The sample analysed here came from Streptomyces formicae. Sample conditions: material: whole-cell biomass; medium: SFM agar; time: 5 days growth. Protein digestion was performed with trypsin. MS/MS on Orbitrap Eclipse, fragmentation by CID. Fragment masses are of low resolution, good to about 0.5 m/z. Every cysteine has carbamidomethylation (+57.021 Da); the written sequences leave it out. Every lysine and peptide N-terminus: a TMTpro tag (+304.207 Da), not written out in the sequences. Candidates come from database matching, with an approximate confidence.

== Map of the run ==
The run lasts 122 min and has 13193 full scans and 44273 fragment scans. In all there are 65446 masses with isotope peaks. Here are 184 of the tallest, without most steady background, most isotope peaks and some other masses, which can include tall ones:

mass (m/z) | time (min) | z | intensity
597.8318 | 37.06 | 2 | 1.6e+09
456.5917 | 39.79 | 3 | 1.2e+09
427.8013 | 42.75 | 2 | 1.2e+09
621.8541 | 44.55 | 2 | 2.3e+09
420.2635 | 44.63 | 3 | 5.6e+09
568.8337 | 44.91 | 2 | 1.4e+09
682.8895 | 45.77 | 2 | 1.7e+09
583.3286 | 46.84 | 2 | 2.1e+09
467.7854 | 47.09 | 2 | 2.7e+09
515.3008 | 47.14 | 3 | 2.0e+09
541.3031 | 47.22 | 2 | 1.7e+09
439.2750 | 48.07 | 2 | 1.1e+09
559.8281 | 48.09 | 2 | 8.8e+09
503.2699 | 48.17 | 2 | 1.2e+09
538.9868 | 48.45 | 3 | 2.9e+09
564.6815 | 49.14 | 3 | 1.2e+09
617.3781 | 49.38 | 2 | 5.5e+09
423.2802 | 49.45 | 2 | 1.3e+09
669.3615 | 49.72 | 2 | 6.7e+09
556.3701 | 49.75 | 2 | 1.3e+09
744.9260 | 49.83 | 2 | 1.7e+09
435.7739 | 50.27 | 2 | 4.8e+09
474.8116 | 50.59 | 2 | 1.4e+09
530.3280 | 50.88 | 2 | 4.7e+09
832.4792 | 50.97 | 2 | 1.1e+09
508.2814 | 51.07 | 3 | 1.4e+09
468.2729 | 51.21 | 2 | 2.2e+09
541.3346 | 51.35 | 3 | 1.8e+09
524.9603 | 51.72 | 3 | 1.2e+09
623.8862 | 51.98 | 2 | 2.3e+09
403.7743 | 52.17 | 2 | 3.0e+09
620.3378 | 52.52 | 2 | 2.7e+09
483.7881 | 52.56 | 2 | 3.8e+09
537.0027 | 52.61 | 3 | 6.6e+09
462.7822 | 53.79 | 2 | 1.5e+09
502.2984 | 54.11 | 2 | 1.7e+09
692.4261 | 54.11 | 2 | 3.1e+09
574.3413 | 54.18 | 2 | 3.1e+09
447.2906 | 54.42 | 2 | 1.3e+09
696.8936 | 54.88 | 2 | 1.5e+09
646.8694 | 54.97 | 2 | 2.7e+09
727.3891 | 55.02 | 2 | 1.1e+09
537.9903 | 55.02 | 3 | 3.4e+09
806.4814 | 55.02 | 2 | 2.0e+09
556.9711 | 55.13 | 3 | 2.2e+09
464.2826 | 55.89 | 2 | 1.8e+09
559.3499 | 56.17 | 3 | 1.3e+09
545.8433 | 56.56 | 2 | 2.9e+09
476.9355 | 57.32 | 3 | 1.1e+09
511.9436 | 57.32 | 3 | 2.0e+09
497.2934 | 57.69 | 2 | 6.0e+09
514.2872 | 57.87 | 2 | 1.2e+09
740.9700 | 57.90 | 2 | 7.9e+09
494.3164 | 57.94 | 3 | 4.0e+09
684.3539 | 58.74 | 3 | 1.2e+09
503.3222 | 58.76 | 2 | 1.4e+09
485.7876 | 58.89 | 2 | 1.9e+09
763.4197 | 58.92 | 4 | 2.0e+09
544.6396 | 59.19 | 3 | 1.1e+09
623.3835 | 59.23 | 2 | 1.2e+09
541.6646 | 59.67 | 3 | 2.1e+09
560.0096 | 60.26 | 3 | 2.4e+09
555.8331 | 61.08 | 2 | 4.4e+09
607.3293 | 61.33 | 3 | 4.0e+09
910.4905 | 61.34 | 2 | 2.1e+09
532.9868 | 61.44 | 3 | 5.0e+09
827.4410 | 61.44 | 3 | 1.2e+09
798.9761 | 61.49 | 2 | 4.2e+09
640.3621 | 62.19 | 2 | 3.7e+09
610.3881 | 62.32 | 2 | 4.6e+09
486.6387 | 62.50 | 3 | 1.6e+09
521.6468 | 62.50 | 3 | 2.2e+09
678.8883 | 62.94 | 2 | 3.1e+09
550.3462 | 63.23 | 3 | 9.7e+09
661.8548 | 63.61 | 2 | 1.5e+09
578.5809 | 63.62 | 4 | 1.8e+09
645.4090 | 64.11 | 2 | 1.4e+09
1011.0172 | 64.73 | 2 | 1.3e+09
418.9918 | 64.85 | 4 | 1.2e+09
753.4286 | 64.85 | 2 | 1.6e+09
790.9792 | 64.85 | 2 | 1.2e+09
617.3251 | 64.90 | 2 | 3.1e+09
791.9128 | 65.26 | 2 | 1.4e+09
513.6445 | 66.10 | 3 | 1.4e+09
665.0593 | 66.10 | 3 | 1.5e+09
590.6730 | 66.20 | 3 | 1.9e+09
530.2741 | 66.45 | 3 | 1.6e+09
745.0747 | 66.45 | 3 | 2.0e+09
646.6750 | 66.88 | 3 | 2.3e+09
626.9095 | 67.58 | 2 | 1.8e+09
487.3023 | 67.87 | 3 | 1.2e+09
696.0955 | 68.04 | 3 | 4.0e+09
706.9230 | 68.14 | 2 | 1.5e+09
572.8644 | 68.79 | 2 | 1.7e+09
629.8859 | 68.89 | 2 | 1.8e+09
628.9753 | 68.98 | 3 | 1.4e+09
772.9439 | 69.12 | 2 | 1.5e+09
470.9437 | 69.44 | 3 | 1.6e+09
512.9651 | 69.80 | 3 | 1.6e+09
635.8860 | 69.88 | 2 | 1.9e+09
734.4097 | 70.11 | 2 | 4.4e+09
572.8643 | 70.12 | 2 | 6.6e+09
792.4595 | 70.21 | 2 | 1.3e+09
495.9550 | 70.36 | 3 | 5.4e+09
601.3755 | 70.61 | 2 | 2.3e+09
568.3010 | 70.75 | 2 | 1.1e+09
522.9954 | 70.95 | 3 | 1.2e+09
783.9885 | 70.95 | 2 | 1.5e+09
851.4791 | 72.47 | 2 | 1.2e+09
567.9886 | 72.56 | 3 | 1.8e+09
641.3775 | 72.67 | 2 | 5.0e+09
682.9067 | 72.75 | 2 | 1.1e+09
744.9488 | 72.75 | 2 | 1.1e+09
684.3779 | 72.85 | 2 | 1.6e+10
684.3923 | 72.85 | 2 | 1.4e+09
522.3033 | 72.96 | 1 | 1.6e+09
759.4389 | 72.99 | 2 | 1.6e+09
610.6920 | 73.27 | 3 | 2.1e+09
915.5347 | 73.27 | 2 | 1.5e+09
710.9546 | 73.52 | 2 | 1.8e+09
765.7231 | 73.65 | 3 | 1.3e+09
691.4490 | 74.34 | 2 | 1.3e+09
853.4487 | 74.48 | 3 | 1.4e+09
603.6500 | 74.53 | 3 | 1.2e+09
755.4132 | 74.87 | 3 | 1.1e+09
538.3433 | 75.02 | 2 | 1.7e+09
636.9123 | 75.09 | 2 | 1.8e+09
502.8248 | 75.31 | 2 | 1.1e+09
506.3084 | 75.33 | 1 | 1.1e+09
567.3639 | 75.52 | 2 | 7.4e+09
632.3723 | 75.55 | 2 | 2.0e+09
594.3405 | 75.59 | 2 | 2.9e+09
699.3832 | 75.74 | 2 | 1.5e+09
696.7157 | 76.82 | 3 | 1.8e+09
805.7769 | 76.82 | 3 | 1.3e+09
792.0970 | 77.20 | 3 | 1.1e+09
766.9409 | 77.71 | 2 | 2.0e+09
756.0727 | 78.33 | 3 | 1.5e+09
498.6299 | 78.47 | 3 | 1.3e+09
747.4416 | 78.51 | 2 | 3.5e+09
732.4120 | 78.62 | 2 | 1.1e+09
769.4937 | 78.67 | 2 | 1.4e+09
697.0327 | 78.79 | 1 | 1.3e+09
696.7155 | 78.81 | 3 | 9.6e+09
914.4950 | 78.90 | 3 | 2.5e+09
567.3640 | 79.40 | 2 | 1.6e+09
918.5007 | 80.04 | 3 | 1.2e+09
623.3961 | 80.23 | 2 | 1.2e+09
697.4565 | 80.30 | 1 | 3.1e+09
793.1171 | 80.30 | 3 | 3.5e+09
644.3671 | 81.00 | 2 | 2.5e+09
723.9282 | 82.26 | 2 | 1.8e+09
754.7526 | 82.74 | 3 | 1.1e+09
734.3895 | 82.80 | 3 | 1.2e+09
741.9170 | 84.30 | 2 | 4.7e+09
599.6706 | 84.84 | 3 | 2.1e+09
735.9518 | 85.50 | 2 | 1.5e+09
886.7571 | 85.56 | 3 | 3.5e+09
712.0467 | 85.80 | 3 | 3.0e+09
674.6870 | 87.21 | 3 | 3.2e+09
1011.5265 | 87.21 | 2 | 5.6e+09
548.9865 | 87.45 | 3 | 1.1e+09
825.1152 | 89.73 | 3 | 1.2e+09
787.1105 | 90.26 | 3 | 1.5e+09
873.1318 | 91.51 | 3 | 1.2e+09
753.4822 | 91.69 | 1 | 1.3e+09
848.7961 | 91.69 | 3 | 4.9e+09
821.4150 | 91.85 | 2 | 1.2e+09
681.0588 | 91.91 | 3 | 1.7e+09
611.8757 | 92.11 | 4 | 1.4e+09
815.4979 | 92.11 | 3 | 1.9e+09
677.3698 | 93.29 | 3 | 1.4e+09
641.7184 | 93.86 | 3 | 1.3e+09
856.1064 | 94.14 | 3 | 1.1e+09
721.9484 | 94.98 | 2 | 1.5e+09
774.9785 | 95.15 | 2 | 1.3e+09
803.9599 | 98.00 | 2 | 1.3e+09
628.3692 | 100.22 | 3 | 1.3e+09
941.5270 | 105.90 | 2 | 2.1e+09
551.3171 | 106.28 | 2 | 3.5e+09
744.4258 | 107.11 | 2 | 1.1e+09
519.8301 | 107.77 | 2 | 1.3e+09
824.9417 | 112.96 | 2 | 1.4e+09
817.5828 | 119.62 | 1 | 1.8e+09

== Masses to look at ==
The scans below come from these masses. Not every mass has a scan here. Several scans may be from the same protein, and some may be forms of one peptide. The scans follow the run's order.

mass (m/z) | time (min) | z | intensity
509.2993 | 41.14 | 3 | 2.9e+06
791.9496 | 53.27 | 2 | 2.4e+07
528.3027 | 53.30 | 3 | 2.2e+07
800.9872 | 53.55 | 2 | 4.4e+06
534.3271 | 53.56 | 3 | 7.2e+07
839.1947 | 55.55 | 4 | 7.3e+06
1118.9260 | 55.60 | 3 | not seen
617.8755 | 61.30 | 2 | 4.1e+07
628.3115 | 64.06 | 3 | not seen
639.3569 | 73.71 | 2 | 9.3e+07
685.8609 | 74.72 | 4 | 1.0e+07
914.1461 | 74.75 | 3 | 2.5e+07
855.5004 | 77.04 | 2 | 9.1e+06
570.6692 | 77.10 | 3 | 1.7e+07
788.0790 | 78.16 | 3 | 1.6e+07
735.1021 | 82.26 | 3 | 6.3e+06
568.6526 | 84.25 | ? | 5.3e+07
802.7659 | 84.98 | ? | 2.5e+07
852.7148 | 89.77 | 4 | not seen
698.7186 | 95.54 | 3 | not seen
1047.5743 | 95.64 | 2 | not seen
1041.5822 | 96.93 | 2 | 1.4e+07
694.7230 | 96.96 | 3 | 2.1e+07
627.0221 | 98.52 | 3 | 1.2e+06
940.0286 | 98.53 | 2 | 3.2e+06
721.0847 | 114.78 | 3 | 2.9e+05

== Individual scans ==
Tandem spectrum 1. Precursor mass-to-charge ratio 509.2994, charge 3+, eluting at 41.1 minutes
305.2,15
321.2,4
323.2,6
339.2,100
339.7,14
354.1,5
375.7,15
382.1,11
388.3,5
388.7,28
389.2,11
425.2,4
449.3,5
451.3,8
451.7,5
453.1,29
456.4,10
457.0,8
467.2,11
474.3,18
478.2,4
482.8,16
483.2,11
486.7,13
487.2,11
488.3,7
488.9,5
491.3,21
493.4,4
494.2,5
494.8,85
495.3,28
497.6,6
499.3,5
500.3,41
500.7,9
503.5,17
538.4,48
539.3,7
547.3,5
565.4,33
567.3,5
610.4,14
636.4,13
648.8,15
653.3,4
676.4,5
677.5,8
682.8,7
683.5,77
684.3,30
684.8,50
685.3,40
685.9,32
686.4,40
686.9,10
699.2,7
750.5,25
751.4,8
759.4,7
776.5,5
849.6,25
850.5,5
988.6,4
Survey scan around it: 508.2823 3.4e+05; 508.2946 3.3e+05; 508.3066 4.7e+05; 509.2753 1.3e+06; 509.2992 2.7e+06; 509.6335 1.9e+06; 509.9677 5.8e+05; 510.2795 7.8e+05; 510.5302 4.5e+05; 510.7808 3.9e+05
Interpreted peaks: 451.3 (y1 +K); 538.4 (y2 +S); 653.3 (y3 +D); 750.5 (y4 +P); 375.7 (y4++); 849.6 (y5 +V); 425.2 (y5++); 482.8 (y6++ +D); 677.5 (b3 +RTD); 339.2 (b3++); 776.5 (b4 +V); 388.7 (b4++); 988.6 (b6 +PD); 494.8 (b6++); 636.4 (y3-NH3); 503.5 (parent-H2O+++); 539.3 (y2 iso1); 751.4 (y4 iso1); 850.5 (y5 iso1)
Proposed peptide: RTDVPDSK
Posterior probability: 0.99
Protein: DUF3558 domain-containing protein (KY5_4573c, A0A291QD14)

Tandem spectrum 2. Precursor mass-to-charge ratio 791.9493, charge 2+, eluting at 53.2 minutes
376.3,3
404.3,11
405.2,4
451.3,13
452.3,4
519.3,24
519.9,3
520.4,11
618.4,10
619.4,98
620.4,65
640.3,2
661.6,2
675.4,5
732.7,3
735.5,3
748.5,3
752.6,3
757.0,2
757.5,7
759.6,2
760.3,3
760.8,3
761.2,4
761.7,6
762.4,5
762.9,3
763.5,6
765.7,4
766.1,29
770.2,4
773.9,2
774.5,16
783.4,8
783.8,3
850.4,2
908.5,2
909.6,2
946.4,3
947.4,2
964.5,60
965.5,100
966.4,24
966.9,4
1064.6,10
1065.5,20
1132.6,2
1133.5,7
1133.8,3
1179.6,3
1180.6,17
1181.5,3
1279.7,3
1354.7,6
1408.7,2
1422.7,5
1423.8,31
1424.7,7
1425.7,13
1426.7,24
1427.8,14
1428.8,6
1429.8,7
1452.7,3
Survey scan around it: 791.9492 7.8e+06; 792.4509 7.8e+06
Interpreted peaks: 451.3 (y1 +K); 619.4 (y3 +PA); 908.5 (y6 +SSD); 965.5 (y7 +G); 1064.6 (y8 +V); 1179.6 (y9 +D); 404.3 (b1 +V); 519.3 (b2 +D); 618.4 (b3 +V); 675.4 (b4 +G); 762.4 (b5 +S); 964.5 (b7 +SD); 1132.6 (b9 +PA); 946.4 (b7-H2O); 376.3 (a1); 405.2 (b1 iso1); 452.3 (y1 iso1); 966.4 (y7 iso1)
Proposed peptide: VDVGSSDPAK
Posterior probability: 0.99
Protein: Secreted protein (KY5_6564, A0A291QJ30)

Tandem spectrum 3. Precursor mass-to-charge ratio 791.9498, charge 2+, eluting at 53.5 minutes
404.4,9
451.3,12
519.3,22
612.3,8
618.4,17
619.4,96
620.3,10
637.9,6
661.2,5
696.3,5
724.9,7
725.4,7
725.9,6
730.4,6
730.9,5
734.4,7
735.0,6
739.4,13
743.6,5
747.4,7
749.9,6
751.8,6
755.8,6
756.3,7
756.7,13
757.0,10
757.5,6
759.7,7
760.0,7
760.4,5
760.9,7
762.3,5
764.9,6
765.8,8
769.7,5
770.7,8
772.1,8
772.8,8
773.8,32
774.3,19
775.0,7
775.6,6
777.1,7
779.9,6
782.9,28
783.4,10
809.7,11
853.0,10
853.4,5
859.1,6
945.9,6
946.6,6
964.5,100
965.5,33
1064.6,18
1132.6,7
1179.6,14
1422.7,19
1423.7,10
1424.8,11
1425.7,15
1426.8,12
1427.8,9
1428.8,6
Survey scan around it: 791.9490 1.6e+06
The same precursor as scan 2 and at about the same time. Shared peaks include that scan's b5, b7, b9, y1, y3, y7, y8 and y9.
Interpreted peaks: 451.3 (y1 +K); 619.4 (y3 +PA); 734.4 (y4 +D); 965.5 (y7 +GSS); 1064.6 (y8 +V); 1179.6 (y9 +D); 404.4 (b1 +V); 519.3 (b2 +D); 618.4 (b3 +V); 762.3 (b5 +GS); 964.5 (b7 +SD); 1132.6 (b9 +PA); 946.6 (b7-H2O); 782.9 (parent-H2O++); 620.3 (y3 iso1)
Proposed peptide: VDVGSSDPAK
Posterior probability: 0.99
Protein: Secreted protein (KY5_6564, A0A291QJ30)

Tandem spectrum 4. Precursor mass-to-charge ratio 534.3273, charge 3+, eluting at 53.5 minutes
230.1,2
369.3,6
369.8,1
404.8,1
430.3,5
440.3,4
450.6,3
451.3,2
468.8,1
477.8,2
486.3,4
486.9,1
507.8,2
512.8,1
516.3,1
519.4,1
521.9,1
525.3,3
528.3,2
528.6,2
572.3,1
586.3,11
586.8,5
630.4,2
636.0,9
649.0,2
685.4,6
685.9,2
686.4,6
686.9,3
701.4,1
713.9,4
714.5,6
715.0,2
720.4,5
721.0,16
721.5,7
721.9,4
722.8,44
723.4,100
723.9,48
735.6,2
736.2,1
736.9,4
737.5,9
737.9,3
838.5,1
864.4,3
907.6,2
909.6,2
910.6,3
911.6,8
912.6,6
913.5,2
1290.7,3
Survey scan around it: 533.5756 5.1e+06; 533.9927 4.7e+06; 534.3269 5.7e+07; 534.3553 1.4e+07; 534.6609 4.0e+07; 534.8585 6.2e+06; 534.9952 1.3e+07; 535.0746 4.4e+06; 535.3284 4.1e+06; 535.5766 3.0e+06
Interpreted peaks: 430.3 (y4); 630.4 (y6 +AE); 864.4 (y8 +YA); 737.5 (b1 +K); 369.3 (b1++); 486.3 (b3++ +YA); 586.3 (b5++ +AE); 636.0 (b6++ +V); 685.4 (b7++ +V); 713.9 (b8++ +G)
Proposed peptide: KYAAEVVGR
Posterior probability: 0.90
Protein: Putative protease (KY5_3968c, A0A291QBV5)

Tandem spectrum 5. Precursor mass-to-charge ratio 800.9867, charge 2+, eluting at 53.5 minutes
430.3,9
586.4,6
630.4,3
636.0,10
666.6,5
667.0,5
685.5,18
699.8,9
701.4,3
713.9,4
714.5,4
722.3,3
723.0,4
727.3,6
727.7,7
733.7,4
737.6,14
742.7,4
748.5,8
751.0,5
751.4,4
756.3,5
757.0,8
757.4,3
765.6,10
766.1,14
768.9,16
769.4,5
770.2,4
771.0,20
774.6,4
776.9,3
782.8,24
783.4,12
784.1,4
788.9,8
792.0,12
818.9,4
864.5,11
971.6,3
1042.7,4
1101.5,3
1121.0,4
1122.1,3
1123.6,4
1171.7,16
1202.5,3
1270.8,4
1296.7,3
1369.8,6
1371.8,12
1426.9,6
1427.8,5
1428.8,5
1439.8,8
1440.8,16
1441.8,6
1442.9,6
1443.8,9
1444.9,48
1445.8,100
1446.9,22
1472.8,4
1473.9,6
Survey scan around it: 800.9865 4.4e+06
The same neutral mass as scan 4, in a different charge state and at about the same time. Shared peaks include scan 4's b1, b6++, b7++, y4, y6 and y8.
Interpreted peaks: 430.3 (y4); 630.4 (y6 +AE); 701.4 (y7 +A); 864.5 (y8 +Y); 737.6 (b1 +K); 971.6 (b3 +YA); 1042.7 (b4 +A); 1171.7 (b5 +E); 1270.8 (b6 +V); 636.0 (b6++); 1369.8 (b7 +V); 685.5 (b7++); 1426.9 (b8 +G); 792.0 (parent-H2O++); 1427.8 (b8 iso1)
Proposed peptide: KYAAEVVGR
Posterior probability: 0.99
Protein: Putative protease (KY5_3968c, A0A291QBV5)

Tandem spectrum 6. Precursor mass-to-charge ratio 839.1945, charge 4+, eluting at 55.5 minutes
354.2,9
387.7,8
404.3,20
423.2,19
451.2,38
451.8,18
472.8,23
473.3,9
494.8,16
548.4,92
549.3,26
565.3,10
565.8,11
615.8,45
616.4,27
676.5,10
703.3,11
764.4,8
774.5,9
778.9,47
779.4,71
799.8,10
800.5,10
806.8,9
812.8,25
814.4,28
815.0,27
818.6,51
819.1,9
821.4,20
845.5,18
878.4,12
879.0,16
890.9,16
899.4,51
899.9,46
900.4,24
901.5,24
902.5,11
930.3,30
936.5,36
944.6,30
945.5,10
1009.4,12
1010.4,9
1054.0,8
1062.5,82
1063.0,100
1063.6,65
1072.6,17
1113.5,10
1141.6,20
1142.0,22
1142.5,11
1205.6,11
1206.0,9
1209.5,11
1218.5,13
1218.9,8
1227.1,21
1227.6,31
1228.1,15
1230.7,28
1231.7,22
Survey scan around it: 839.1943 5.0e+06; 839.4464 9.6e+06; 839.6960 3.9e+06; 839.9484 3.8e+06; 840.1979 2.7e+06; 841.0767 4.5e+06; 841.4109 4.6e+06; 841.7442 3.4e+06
Interpreted peaks: 451.2 (y1 +K); 548.4 (y2 +P); 676.5 (y3 +Q); 901.5 (y5 +PQ); 494.8 (y6++ +S); 778.9 (y11++); 814.4 (y12++ +A); 879.0 (y13++ +Q); 1063.0 (y17++); 1113.5 (y18++ +T); 1142.0 (y19++ +G); 1205.6 (y20++ +Q); 404.3 (b1 +V); 703.3 (b4 +PSD); 774.5 (b5 +A); 845.5 (b6 +A); 944.6 (b7 +V); 1072.6 (b8 +Q); 1230.7 (b10 +GT); 764.4 (b13++ +PEA); 799.8 (b14++ +A); 899.4 (b16++ +QA); 1227.6 (b22++); 473.3 (a2 or b7++); 549.3 (y2 iso1); 902.5 (y5 iso1); 945.5 (b7 iso1); 1231.7 (b10 iso1)
Proposed peptide: VPSDAAVQGTPEAAQAPQQSQSPQQPK
Posterior probability: 0.99
Protein: RDD domain-containing protein (KY5_3063c, A0A291Q8N8)

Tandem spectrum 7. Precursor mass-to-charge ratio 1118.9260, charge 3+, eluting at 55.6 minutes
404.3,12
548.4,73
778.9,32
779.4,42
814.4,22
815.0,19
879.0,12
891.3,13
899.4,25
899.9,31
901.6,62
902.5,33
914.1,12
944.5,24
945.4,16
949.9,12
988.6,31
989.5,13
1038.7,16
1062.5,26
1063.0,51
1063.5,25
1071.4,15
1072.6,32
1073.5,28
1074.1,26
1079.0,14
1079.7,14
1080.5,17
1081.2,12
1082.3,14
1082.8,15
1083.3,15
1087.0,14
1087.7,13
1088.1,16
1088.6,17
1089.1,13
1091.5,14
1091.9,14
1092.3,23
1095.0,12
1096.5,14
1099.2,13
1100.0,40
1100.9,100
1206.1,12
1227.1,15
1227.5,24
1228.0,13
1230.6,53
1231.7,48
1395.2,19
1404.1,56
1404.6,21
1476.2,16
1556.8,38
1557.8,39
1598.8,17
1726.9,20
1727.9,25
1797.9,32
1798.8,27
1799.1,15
Interpreted peaks: 548.4 (y2 +PK); 901.6 (y5 +PQQ); 988.6 (y6 +S); 1556.8 (y11); 779.4 (y11++); 814.4 (y12++ +A); 914.1 (y14++ +AQ); 949.9 (y15++ +A); 1063.0 (y17++ +PE); 1206.1 (y20++ +QGT); 1476.2 (y26++); 404.3 (b1 +V); 944.5 (b7); 1072.6 (b8 +Q); 1230.6 (b10 +GT); 1598.8 (b14); 1726.9 (b15 +Q); 1797.9 (b16 +A); 899.9 (b16++); 1227.5 (b22++); 1404.1 (b25++ +PQQ); 902.5 (y5 iso1); 945.4 (b7 iso1); 989.5 (y6 iso1); 1231.7 (b10 iso1); 1557.8 (y11 iso1); 1727.9 (b15 iso1); 1798.8 (b16 iso1)
Proposed peptide: VPSDAAVQGTPEAAQAPQQSQSPQQPK via the M+1 peak
Posterior probability: 0.70
Alternative assignments: VPSDAAVQGTPEAAQAPQQ[+0.9840]SQSPQQPK (0.05); VPSDAAVQGTPEAAQAPQQSQ[+0.9840]SPQQPK (0.05)
Protein: RDD domain-containing protein (KY5_3063c, A0A291Q8N8), if the peptide is right

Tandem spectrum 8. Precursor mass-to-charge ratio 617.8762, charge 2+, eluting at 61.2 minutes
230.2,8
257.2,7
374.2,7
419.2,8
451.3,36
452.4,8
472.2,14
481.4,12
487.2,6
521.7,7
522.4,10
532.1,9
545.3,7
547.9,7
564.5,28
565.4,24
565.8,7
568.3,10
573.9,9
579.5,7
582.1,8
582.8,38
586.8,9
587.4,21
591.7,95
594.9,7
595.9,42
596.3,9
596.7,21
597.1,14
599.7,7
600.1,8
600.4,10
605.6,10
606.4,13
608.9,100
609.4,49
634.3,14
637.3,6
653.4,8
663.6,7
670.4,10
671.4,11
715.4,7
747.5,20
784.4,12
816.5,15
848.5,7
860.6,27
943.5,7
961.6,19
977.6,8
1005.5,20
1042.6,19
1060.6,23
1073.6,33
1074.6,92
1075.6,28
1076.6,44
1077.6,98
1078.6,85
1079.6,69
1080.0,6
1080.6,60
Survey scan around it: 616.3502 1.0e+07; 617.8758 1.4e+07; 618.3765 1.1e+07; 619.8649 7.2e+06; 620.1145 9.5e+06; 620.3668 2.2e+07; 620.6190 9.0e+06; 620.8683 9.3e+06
Interpreted peaks: 715.4 (y6); 816.5 (y7 +T); 419.2 (b1 +N); 634.3 (b3 +TN); 747.5 (b4 +L); 860.6 (b5 +L); 961.6 (b6 +T); 1060.6 (b7 +V); 257.2 (y2-NH3); 943.5 (b6-H2O); 1042.6 (b7-H2O); 606.4 (a3); 608.9 (parent-H2O++)
Proposed peptide: NTNLLTVR
Posterior probability: 0.99
Protein: histidine kinase (KY5_5367, A0A291QG16)

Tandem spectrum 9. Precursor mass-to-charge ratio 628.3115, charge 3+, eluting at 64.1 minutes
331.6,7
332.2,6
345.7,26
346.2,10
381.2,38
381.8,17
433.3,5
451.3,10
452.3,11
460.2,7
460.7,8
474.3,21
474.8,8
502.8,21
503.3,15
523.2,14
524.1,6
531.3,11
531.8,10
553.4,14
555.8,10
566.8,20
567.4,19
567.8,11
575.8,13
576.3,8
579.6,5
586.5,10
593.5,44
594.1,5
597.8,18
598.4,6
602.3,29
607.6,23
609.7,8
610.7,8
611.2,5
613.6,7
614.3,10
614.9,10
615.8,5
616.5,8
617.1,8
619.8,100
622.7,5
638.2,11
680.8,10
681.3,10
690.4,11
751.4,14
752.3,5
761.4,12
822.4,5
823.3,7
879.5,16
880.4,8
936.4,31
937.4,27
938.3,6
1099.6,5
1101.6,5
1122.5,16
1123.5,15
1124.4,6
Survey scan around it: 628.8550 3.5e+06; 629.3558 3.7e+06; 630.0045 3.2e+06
Interpreted peaks: 523.2 (y4); 638.2 (y5 +D); 751.4 (y6 +I); 822.4 (y7 +A); 879.5 (y8 +G); 936.4 (y9 +G); 1122.5 (y10 +W); 452.3 (b1 +F); 553.4 (b2 +T); 690.4 (b3 +H); 345.7 (b3++); 761.4 (b4 +A); 381.2 (b4++); 474.3 (b5++ +W); 502.8 (b6++ +G); 531.3 (b7++ +G); 566.8 (b8++ +A); 681.3 (b10++ +ID); 524.1 (y4 iso1); 752.3 (y6 iso1); 880.4 (y8 iso1)
Proposed peptide: FTHAWGGAIDTCSR
Posterior probability: 0.99
Protein: L-fuco-beta-pyranose dehydrogenase (KY5_5827, A0A291QHC6)

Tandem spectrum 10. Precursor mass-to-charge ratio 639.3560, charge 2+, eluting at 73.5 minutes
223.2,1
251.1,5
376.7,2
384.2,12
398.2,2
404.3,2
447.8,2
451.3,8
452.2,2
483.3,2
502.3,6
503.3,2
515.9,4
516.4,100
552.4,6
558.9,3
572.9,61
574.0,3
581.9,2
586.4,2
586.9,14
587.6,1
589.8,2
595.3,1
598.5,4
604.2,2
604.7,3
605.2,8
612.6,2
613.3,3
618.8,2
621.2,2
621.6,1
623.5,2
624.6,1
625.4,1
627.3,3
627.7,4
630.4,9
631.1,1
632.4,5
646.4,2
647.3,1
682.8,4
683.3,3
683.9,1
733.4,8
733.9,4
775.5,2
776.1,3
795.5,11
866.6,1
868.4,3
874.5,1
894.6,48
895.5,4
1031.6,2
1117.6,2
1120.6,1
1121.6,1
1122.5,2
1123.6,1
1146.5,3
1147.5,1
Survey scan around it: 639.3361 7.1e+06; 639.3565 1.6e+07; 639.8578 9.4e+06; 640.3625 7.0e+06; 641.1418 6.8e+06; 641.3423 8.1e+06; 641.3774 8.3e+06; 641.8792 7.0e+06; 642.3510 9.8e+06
Interpreted peaks: 384.2 (y3 +HLD); 632.4 (b3 +VVE); 795.5 (b4 +Y); 894.6 (b5 +V); 1031.6 (b6 +H); 516.4 (b6++); 572.9 (b7++ +L); 630.4 (parent-H2O++); 895.5 (b5 iso1)
Proposed peptide: VVEYVHLD
Posterior probability: 0.99
Protein: SC6G10.11c, len: 79aa (KY5_2123c, A0A291Q5Y1)

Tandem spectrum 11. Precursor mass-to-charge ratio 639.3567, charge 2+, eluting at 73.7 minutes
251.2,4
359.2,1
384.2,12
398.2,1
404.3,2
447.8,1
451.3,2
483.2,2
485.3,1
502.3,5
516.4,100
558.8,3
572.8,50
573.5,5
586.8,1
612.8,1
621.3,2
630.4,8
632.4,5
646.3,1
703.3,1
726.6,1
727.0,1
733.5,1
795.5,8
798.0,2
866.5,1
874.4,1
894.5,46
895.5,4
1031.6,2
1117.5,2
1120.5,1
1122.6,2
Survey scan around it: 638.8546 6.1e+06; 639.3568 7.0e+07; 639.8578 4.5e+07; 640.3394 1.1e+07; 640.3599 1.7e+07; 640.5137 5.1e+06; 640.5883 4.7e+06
The same precursor as scan 10 and at about the same time. The peaks in common include scan 10's b3, b4, b5, b6, b6++, b7++ and y3.
Interpreted peaks: 384.2 (y3 +HLD); 483.2 (y4 +V); 404.3 (b1 +V); 632.4 (b3 +VE); 795.5 (b4 +Y); 894.5 (b5 +V); 1031.6 (b6 +H); 516.4 (b6++); 572.8 (b7++ +L); 630.4 (parent-H2O++); 895.5 (b5 iso1)
Proposed peptide: VVEYVHLD
Posterior probability: 0.99
Protein: SC6G10.11c, len: 79aa (KY5_2123c, A0A291Q5Y1)

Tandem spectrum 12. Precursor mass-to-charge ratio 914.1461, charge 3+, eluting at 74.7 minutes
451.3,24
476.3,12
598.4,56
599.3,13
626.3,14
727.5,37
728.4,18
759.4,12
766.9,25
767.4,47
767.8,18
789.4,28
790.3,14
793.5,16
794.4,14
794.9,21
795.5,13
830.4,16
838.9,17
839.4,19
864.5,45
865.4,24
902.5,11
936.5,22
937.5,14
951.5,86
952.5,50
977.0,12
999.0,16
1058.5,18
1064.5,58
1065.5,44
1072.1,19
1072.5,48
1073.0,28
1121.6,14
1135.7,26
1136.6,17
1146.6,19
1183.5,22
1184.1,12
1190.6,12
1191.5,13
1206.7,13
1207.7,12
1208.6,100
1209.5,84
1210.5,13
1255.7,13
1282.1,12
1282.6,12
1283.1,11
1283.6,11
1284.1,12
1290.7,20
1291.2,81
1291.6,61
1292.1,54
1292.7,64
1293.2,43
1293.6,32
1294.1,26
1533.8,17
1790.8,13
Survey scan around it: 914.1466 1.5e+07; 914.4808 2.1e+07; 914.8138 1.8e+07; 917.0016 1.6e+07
Interpreted peaks: 451.3 (y1 +K); 598.4 (y2 +F); 727.5 (y3 +E); 864.5 (y4 +H); 951.5 (y5 +S); 476.3 (y5++); 1135.7 (y7 +AI); 1206.7 (y8 +A); 767.4 (y11++ +PQT); 977.0 (y15++); 1058.5 (y16++ +Y); 1183.5 (y18++ +SY); 626.3 (b3 +ASY); 789.4 (b4 +Y); 936.5 (b5 +F); 1121.6 (b7 +QG); 1208.6 (b8 +S); 1072.5 (b17++); 1290.7 (y9-NH3); 1190.6 (b8-H2O); 1191.5 (b8-NH3); 838.9 (y13++ or b13++); 999.0 (b16-NH3++ or b16-H2O++); 1064.5 (b6 or y6); 599.3 (y2 iso1); 728.4 (y3 iso1); 790.3 (b4 iso1); 865.4 (y4 iso1); 937.5 (b5 iso1); 952.5 (y5 iso1); 1136.6 (y7 iso1); 1207.7 (y8 iso1); 1209.5 (b8 iso1)
Proposed peptide: ASYYFQGSPQTAAISHEFK
Posterior probability: 0.99
Protein: Secreted protein (KY5_6564, A0A291QJ30)

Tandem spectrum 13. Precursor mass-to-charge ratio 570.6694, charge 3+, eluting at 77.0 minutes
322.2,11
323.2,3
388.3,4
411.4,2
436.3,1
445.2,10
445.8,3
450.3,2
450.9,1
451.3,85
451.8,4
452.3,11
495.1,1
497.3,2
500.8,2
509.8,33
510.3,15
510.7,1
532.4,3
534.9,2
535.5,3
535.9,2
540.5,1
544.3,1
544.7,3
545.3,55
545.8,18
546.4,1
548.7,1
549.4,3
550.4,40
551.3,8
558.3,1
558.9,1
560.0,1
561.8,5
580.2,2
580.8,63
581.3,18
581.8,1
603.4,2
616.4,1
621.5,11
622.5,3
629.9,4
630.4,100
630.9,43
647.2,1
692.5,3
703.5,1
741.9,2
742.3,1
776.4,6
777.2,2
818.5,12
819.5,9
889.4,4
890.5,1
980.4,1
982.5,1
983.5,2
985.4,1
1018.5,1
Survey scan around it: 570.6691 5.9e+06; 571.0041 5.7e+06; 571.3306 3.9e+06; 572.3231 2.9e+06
Interpreted peaks: 451.3 (y1 +K); 550.4 (y2 +V); 621.5 (y3 +A); 692.5 (y4 +A); 776.4 (b4); 889.4 (b5 +I); 445.2 (b5++); 509.8 (b6++ +E); 545.3 (b7++ +A); 580.8 (b8++ +A); 630.4 (b9++ +V); 500.8 (b6-H2O++); 551.3 (y2 iso1); 622.5 (y3 iso1); 777.2 (b4 iso1); 890.5 (b5 iso1)
Proposed peptide: NLDEIEAAVK
Posterior probability: 0.99
Protein: L-fuco-beta-pyranose dehydrogenase (KY5_5827, A0A291QHC6)

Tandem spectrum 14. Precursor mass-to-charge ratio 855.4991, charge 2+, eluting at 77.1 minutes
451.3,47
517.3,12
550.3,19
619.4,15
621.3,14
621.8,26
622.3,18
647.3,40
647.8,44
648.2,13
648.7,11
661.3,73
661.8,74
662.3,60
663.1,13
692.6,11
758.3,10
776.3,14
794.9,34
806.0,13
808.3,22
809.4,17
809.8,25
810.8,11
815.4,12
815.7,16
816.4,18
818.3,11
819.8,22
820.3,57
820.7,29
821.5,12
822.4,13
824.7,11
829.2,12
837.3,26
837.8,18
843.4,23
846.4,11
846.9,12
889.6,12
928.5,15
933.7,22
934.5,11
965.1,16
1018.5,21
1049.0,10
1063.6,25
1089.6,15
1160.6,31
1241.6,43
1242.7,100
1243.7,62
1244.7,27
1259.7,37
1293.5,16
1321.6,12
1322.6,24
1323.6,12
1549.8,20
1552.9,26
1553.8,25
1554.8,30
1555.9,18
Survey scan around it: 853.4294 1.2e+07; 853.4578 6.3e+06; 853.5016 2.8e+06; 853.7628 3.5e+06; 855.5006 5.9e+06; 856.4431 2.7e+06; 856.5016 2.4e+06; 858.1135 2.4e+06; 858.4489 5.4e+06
Same neutral mass as scan 13, in a different charge state and at about the same time. The peaks in common include scan 13's b4, y1, y2, y3 and y4.
Interpreted peaks: 451.3 (y1 +K); 550.3 (y2 +V); 621.3 (y3 +A); 692.6 (y4 +A); 821.5 (y5 +E); 934.5 (y6 +I); 1063.6 (y7 +E); 647.3 (b3 +NLD); 776.3 (b4 +E); 1018.5 (b6 +IE); 1089.6 (b7 +A); 1160.6 (b8 +A); 1259.7 (b9 +V); 758.3 (b4-H2O); 1241.6 (b9-H2O); 619.4 (a3); 846.4 (parent-H2O++)
Proposed peptide: NLDEIEAAVK
Posterior probability: 0.99
Protein: L-fuco-beta-pyranose dehydrogenase (KY5_5827, A0A291QHC6)

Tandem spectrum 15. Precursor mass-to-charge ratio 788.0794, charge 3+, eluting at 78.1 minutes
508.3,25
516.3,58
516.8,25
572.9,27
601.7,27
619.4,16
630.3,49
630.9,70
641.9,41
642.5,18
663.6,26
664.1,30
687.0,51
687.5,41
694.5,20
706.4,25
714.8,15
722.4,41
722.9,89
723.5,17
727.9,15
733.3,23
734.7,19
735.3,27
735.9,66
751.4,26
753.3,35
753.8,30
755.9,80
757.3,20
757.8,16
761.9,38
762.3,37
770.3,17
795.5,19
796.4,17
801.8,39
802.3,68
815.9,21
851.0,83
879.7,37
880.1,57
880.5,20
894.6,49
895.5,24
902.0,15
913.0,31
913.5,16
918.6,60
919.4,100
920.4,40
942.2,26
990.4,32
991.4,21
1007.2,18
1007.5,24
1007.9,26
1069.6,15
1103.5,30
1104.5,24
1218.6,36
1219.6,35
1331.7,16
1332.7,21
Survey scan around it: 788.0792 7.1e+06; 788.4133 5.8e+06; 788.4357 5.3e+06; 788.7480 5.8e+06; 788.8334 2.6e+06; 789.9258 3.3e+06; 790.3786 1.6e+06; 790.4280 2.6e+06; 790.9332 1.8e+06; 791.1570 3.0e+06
Against scan 11, the neutral mass is about 1084.52 Da heavier. The peaks in common include scan 11's b4, b5, b6++ and b7++.
Interpreted peaks: 733.3 (y6); 919.4 (y8 +GE); 990.4 (y9 +A); 1103.5 (y10 +L); 1218.6 (y11 +D); 1331.7 (y12 +L); 735.3 (y13++ +H); 795.5 (b4); 894.6 (b5 +V); 516.3 (b6++ +H); 572.9 (b7++ +L); 630.3 (b8++ +D); 687.0 (b9++ +L); 722.9 (b10++ +A); 751.4 (b11++ +G); 815.9 (b12++ +E); 895.5 (b5 iso1); 920.4 (y8 iso1); 991.4 (y9 iso1); 1104.5 (y10 iso1); 1219.6 (y11 iso1)
Proposed peptide: VVEYVHLDLAGESNVEER
Posterior probability: 0.99
Protein: SC6G10.11c, len: 79aa (KY5_2123c, A0A291Q5Y1)

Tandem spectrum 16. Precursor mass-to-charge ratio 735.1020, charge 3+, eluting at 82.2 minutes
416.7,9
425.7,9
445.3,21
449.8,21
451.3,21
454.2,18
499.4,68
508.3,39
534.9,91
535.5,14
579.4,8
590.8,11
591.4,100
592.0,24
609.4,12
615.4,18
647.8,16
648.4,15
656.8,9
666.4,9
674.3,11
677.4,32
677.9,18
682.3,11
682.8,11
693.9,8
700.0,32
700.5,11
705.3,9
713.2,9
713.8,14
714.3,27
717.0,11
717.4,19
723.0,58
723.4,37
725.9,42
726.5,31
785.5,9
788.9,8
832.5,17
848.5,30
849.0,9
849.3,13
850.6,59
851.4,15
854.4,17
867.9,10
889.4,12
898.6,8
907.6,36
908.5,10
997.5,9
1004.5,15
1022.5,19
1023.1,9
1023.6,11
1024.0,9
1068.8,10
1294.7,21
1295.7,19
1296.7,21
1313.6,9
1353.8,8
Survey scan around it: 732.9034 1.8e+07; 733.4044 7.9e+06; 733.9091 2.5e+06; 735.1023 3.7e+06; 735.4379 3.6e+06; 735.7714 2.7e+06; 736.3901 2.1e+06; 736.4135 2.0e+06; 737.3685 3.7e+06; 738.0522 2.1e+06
Interpreted peaks: 451.3 (y1 +K); 508.3 (y2 +G); 609.4 (y3 +T); 666.4 (y4 +G); 850.6 (y6 +PS); 425.7 (y6++); 907.6 (y7 +G); 454.2 (y7++); 1022.5 (y8 +D); 615.4 (b4); 785.5 (b6 +AV); 898.6 (b7 +I); 997.5 (b8 +V); 499.4 (b8++); 1068.8 (b9 +A); 534.9 (b9++); 591.4 (b10++ +I); 1296.7 (b11 +D); 1353.8 (b12 +G); 677.4 (b12++); 725.9 (b13++ +P); 848.5 (b16++ +SGT); 648.4 (y4-H2O); 832.5 (y6-H2O); 1004.5 (y8-H2O); 717.0 (b13-H2O++); 788.9 (b15-H2O++); 867.9 (b17-H2O++); 851.4 (y6 iso1); 908.5 (y7 iso1)
Proposed peptide: AAPAAVIVAIDGPSGTGK
Posterior probability: 0.99
Protein: Cytidylate kinase (cmk, A0A291Q5A8)

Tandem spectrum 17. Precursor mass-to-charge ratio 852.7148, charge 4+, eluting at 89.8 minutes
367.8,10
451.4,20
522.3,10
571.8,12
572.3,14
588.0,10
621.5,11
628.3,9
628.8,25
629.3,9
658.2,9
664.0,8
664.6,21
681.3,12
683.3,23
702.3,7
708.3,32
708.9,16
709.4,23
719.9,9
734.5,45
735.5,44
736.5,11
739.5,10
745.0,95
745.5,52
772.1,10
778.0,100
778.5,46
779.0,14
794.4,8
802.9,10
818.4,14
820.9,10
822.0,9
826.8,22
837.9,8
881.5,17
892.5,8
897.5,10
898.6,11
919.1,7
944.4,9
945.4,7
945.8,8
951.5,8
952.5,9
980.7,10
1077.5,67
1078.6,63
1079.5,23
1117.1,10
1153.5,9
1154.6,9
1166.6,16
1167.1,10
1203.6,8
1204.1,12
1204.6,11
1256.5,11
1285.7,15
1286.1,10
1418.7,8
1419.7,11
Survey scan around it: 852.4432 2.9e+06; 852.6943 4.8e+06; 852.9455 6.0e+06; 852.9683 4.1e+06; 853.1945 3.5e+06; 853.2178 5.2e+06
Interpreted peaks: 681.3 (y5); 794.4 (y6 +I); 1077.5 (y8 +PW); 1418.7 (y12); 898.6 (b6); 588.0 (b14+++); 621.5 (b15+++ +T); 683.3 (b17+++ +QG); 702.3 (b18+++ +G); 745.0 (b19+++ +Q); 1166.6 (b20++ +V); 778.0 (b20+++); 881.5 (b6-NH3 or b14++); 980.7 (y7 or b7-NH3)
Proposed peptide: LLRPGGVVVIEHADTQGGQVPWIFTEER
Posterior probability: 0.90
Protein: Release factor glutamine methyltransferase (prmC, A0A291QG45)

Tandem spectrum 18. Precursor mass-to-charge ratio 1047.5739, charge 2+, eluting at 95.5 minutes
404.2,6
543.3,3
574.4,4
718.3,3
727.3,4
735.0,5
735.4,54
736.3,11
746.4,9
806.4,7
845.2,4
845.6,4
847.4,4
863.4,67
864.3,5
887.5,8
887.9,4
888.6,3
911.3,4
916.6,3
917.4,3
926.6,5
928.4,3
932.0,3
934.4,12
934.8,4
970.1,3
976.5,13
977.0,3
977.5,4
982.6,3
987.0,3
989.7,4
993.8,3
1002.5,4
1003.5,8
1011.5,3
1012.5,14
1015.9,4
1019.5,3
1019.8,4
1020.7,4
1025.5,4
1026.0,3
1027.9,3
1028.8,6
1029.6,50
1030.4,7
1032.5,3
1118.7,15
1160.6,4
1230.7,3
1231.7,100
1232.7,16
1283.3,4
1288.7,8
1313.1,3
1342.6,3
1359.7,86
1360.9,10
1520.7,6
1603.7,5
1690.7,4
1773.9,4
Interpreted peaks: 735.4 (y7); 806.4 (y8 +A); 863.4 (y9 +G); 976.5 (y10 +I); 1160.6 (y12 +IA); 1520.7 (y16); 404.2 (b1 +V); 574.4 (b3 +AV); 746.4 (b5 +GD); 934.4 (b7 +ST); 1118.7 (b9 +IA); 1231.7 (b10 +I); 1288.7 (b11 +G); 1359.7 (b12 +A); 1603.7 (b14 +PF); 1773.9 (b16 +GL); 916.6 (b7-H2O); 1029.6 (b8-H2O); 1019.5 (a8); 736.3 (y7 iso1); 864.3 (y9 iso1); 1232.7 (b10 iso1); 1360.9 (b12 iso1)
Proposed peptide: VAVGDSTIAIGAPFGLSNT
Posterior probability: 0.98
Protein: Putative protease (KY5_3968c, A0A291QBV5)

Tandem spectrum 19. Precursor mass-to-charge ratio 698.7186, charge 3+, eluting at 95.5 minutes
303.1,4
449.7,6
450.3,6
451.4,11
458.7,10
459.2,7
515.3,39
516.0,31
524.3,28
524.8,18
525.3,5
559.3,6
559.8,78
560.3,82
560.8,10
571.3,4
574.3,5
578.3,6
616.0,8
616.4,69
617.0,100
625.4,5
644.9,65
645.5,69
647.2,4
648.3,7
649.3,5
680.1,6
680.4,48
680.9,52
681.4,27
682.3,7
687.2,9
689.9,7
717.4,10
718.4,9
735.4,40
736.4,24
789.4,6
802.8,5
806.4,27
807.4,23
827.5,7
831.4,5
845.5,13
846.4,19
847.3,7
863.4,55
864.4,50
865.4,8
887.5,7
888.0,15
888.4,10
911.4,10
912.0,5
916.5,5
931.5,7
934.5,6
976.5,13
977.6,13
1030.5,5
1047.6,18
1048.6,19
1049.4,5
The same neutral mass as scan 18, in a different charge state and at about the same time. The peaks in common include scan 18's b3, b7, y7, y8, y9 and y10.
Interpreted peaks: 735.4 (y7); 806.4 (y8 +A); 863.4 (y9 +G); 976.5 (y10 +I); 574.3 (b3 +VAV); 934.5 (b7); 560.3 (b9++ +IA); 616.4 (b10++ +I); 644.9 (b11++ +G); 680.9 (b12++ +A); 888.0 (b16++); 303.1 (y3-H2O); 717.4 (y7-H2O); 789.4 (y8-NH3); 845.5 (y9-H2O); 846.4 (y9-NH3); 916.5 (b7-H2O); 524.3 (b8++ or y11++); 1047.6 (y11 or b8); 736.4 (y7 iso1); 847.3 (y9-NH3 iso1)
Proposed peptide: VAVGDSTIAIGAPFGLSNT
Posterior probability: 0.90
Protein: Putative protease (KY5_3968c, A0A291QBV5)

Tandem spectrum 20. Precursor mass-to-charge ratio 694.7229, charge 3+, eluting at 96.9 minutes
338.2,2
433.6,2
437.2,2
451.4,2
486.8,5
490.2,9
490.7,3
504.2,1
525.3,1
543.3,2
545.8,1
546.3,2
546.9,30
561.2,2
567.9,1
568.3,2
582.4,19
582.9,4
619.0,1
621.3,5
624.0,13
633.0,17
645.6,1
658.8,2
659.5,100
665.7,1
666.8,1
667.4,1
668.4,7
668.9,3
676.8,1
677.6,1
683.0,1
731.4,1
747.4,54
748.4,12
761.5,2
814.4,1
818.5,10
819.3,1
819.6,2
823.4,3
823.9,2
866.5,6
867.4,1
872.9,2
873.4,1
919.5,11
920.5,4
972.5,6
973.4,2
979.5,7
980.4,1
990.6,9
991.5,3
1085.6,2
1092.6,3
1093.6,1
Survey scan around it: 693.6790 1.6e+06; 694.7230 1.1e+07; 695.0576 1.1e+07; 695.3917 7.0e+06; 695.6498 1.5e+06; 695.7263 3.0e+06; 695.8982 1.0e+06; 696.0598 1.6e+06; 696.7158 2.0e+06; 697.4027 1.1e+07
Interpreted peaks: 747.4 (y6); 818.5 (y7 +A); 919.5 (y8 +T); 990.6 (y9 +A); 866.5 (b5); 979.5 (b6 +L); 490.2 (b6++); 1092.6 (b7 +I); 546.9 (b7++); 582.4 (b8++ +A); 633.0 (b9++ +T); 668.4 (b10++ +A); 823.4 (b13++ +PNV); 872.9 (b14++ +V); 451.4 (y8-H2O++); 972.5 (y9-H2O); 486.8 (y9-H2O++); 543.3 (y10-H2O++); 624.0 (b9-H2O++); 659.5 (b10-H2O++); 748.4 (y6 iso1); 867.4 (b5 iso1); 920.5 (y8 iso1); 973.4 (y9-H2O iso1); 980.4 (b6 iso1); 991.5 (y9 iso1); 1093.6 (b7 iso1)
Proposed peptide: EFGLDLIATAPNVVYR
Posterior probability: 0.99
Protein: Elongation factor 4 (lepA, A0ABY3WZA8)

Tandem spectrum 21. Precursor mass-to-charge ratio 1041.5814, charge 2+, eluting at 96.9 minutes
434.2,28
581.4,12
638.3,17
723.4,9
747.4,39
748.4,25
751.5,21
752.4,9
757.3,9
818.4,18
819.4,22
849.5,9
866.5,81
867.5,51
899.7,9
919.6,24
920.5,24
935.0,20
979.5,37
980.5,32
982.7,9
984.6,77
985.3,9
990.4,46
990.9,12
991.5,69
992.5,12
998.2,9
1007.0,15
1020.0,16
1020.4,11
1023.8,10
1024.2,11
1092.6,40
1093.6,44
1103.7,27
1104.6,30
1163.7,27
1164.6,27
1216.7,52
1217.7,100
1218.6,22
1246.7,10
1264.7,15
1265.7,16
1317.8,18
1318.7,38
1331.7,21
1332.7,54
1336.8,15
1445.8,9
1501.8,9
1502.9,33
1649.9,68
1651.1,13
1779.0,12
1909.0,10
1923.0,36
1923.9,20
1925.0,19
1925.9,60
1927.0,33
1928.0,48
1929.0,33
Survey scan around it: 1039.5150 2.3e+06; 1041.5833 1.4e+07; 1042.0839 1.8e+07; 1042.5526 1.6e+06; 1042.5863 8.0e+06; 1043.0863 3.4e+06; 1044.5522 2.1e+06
Same neutral mass as scan 20, at another charge and at about the same time. Recurring here: scan 20's b5, b6, b7, y6, y7, y8 and y9.
Interpreted peaks: 747.4 (y6); 818.4 (y7 +A); 919.6 (y8 +T); 990.4 (y9 +A); 1103.7 (y10 +I); 1216.7 (y11 +L); 1331.7 (y12 +D); 1501.8 (y14 +GL); 434.2 (b1 +E); 581.4 (b2 +F); 638.3 (b3 +G); 751.5 (b4 +L); 866.5 (b5 +D); 979.5 (b6 +L); 1092.6 (b7 +I); 1163.7 (b8 +A); 1264.7 (b9 +T); 1246.7 (b9-H2O); 1317.8 (b10-H2O); 723.4 (a4 or y13++); 752.4 (b4 iso1); 867.5 (b5 iso1)
Proposed peptide: EFGLDLIATAPNVVYR
Posterior probability: 0.99
Protein: Elongation factor 4 (lepA, A0ABY3WZA8)

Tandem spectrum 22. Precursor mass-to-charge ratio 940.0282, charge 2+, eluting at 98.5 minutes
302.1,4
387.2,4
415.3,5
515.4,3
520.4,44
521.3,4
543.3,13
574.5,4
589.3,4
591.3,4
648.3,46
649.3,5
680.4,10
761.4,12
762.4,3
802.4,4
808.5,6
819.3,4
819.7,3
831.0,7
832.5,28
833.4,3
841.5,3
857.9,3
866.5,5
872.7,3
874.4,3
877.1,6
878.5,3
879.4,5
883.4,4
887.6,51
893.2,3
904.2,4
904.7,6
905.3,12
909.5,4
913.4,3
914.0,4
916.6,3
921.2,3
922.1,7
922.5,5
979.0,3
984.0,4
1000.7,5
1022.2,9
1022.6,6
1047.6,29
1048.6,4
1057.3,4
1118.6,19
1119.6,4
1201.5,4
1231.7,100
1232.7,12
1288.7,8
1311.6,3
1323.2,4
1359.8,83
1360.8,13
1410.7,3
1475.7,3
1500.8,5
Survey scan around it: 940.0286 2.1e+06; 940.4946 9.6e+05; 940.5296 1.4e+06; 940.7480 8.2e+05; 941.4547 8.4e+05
Compared with scan 18, this peptide measures about 215.09 Da lighter. Shared peaks include that scan's b3, b9, b10, b11 and b12. Shifted by that mass: scan 18's y7 to 520.4 (y5 here), y8 to 591.3 (y6 here), y9 to 648.3 (y7 here), y10 to 761.4 (y8 here).
Interpreted peaks: 520.4 (y5); 591.3 (y6 +A); 648.3 (y7 +G); 761.4 (y8 +I); 832.5 (y9 +A); 1475.7 (y16); 574.5 (b3 +VAV); 1047.6 (b8); 1118.6 (b9 +A); 1231.7 (b10 +I); 1288.7 (b11 +G); 1359.8 (b12 +A); 916.6 (b7-H2O); 521.3 (y5 iso1); 649.3 (y7 iso1); 762.4 (y8 iso1); 1048.6 (b8 iso1); 1119.6 (b9 iso1); 1232.7 (b10 iso1); 1360.8 (b12 iso1)
Proposed peptide: VAVGDSTIAIGAPFGLS
Posterior probability: 0.99
Protein: Putative protease (KY5_3968c, A0A291QBV5)

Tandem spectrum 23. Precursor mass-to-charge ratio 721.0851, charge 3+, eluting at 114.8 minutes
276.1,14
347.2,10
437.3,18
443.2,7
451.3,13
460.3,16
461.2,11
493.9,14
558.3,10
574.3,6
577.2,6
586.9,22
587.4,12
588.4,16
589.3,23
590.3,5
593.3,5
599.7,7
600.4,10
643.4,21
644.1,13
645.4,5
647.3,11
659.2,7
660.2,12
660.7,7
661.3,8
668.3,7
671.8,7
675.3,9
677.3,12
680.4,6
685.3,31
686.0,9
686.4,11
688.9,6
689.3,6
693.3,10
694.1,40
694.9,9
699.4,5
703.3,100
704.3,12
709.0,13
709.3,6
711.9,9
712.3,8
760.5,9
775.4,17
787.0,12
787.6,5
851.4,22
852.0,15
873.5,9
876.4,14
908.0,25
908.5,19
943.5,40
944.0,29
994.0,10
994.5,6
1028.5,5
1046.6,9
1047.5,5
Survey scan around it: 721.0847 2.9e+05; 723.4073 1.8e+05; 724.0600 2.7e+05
Interpreted peaks: 276.1 (y2 +TR); 347.2 (y3 +A); 460.3 (y4 +I); 589.3 (y5 +E); 660.2 (y6 +A); 775.4 (y7 +D); 876.4 (y8 +T); 1046.6 (y10 +GL); 588.4 (y11++ +E); 647.3 (b4); 760.5 (b5 +L); 873.5 (b6 +L); 586.9 (b9++ +IEG); 694.1 (b11++ +LT); 787.0 (b13++ +DA); 851.4 (b14++ +E); 908.0 (b15++ +I); 943.5 (b16++ +A); 994.0 (b17++ +T); 443.2 (y4-NH3); 643.4 (b10++ or y6-NH3); 590.3 (y5 iso1); 1047.5 (y10 iso1)
Proposed peptide: AIASLLIEGLTDAEIATR
Posterior probability: 0.99
Protein: Regulatory protein (KY5_4238c, A0A291QCL9)

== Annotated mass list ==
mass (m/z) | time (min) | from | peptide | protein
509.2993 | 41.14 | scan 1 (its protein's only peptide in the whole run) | RTDVPDSK | DUF3558 domain-containing protein (A0A291QD14) (rests on one peptide)
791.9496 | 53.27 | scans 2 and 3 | VDVGSSDPAK | Secreted protein (A0A291QJ30)
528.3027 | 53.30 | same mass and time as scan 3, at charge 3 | VDVGSSDPAK | Secreted protein (A0A291QJ30)
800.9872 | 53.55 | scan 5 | KYAAEVVGR | Putative protease (A0A291QBV5)
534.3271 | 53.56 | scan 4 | KYAAEVVGR | Putative protease (A0A291QBV5)
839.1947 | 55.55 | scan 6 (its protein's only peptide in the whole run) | VPSDAAVQGTPEAAQAPQQSQSPQQPK | RDD domain-containing protein (A0A291Q8N8) (rests on one peptide)
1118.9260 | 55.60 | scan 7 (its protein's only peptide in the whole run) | VPSDAAVQGTPEAAQAPQQSQSPQQPK via the M+1 peak (uncertain) | RDD domain-containing protein (A0A291Q8N8), if the peptide is right (rests on one peptide)
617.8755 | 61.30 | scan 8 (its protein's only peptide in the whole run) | NTNLLTVR | histidine kinase (A0A291QG16) (rests on one peptide)
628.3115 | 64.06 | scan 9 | FTHAWGGAIDTCSR | L-fuco-beta-pyranose dehydrogenase (A0A291QHC6)
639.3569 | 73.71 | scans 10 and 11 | VVEYVHLD | SC6G10.11c, len: 79aa (A0A291Q5Y1)
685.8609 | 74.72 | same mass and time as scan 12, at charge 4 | ASYYFQGSPQTAAISHEFK | Secreted protein (A0A291QJ30)
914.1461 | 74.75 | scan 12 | ASYYFQGSPQTAAISHEFK | Secreted protein (A0A291QJ30)
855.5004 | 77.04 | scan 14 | NLDEIEAAVK | L-fuco-beta-pyranose dehydrogenase (A0A291QHC6)
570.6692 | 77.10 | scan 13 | NLDEIEAAVK | L-fuco-beta-pyranose dehydrogenase (A0A291QHC6)
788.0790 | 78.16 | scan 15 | VVEYVHLDLAGESNVEER | SC6G10.11c, len: 79aa (A0A291Q5Y1)
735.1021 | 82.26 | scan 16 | AAPAAVIVAIDGPSGTGK | cmk
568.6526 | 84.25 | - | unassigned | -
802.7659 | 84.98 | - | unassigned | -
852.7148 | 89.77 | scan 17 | LLRPGGVVVIEHADTQGGQVPWIFTEER | prmC
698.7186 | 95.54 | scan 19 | VAVGDSTIAIGAPFGLSNT | Putative protease (A0A291QBV5)
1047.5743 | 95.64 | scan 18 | VAVGDSTIAIGAPFGLSNT | Putative protease (A0A291QBV5)
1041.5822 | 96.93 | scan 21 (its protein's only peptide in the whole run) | EFGLDLIATAPNVVYR | lepA (rests on one peptide)
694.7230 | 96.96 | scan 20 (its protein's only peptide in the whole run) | EFGLDLIATAPNVVYR | lepA (rests on one peptide)
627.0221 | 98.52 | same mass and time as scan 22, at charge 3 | VAVGDSTIAIGAPFGLS | Putative protease (A0A291QBV5)
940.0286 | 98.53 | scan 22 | VAVGDSTIAIGAPFGLS | Putative protease (A0A291QBV5)
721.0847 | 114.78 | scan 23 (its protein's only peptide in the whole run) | AIASLLIEGLTDAEIATR | Regulatory protein (A0A291QCL9) (rests on one peptide)

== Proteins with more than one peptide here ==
- Scans 2, 3 and 12: 2 peptides of Secreted protein (KY5_6564, A0A291QJ30). These scans cover residues 124-142 and 179-188 of its 216 residues.
- Scans 4, 5, 18, 19 and 22: 3 peptides of Putative protease (KY5_3968c, A0A291QBV5). These scans cover residues 251-259 and 288-306 of its 507 residues.
- Scans 9, 13 and 14: 2 peptides of L-fuco-beta-pyranose dehydrogenase (KY5_5827, A0A291QHC6). These scans cover residues 117-126 and 358-371 of its 472 residues.
- Scans 10, 11 and 15: 2 peptides of SC6G10.11c, len: 79aa (KY5_2123c, A0A291Q5Y1). These scans cover residues 31-48 of its 79 residues.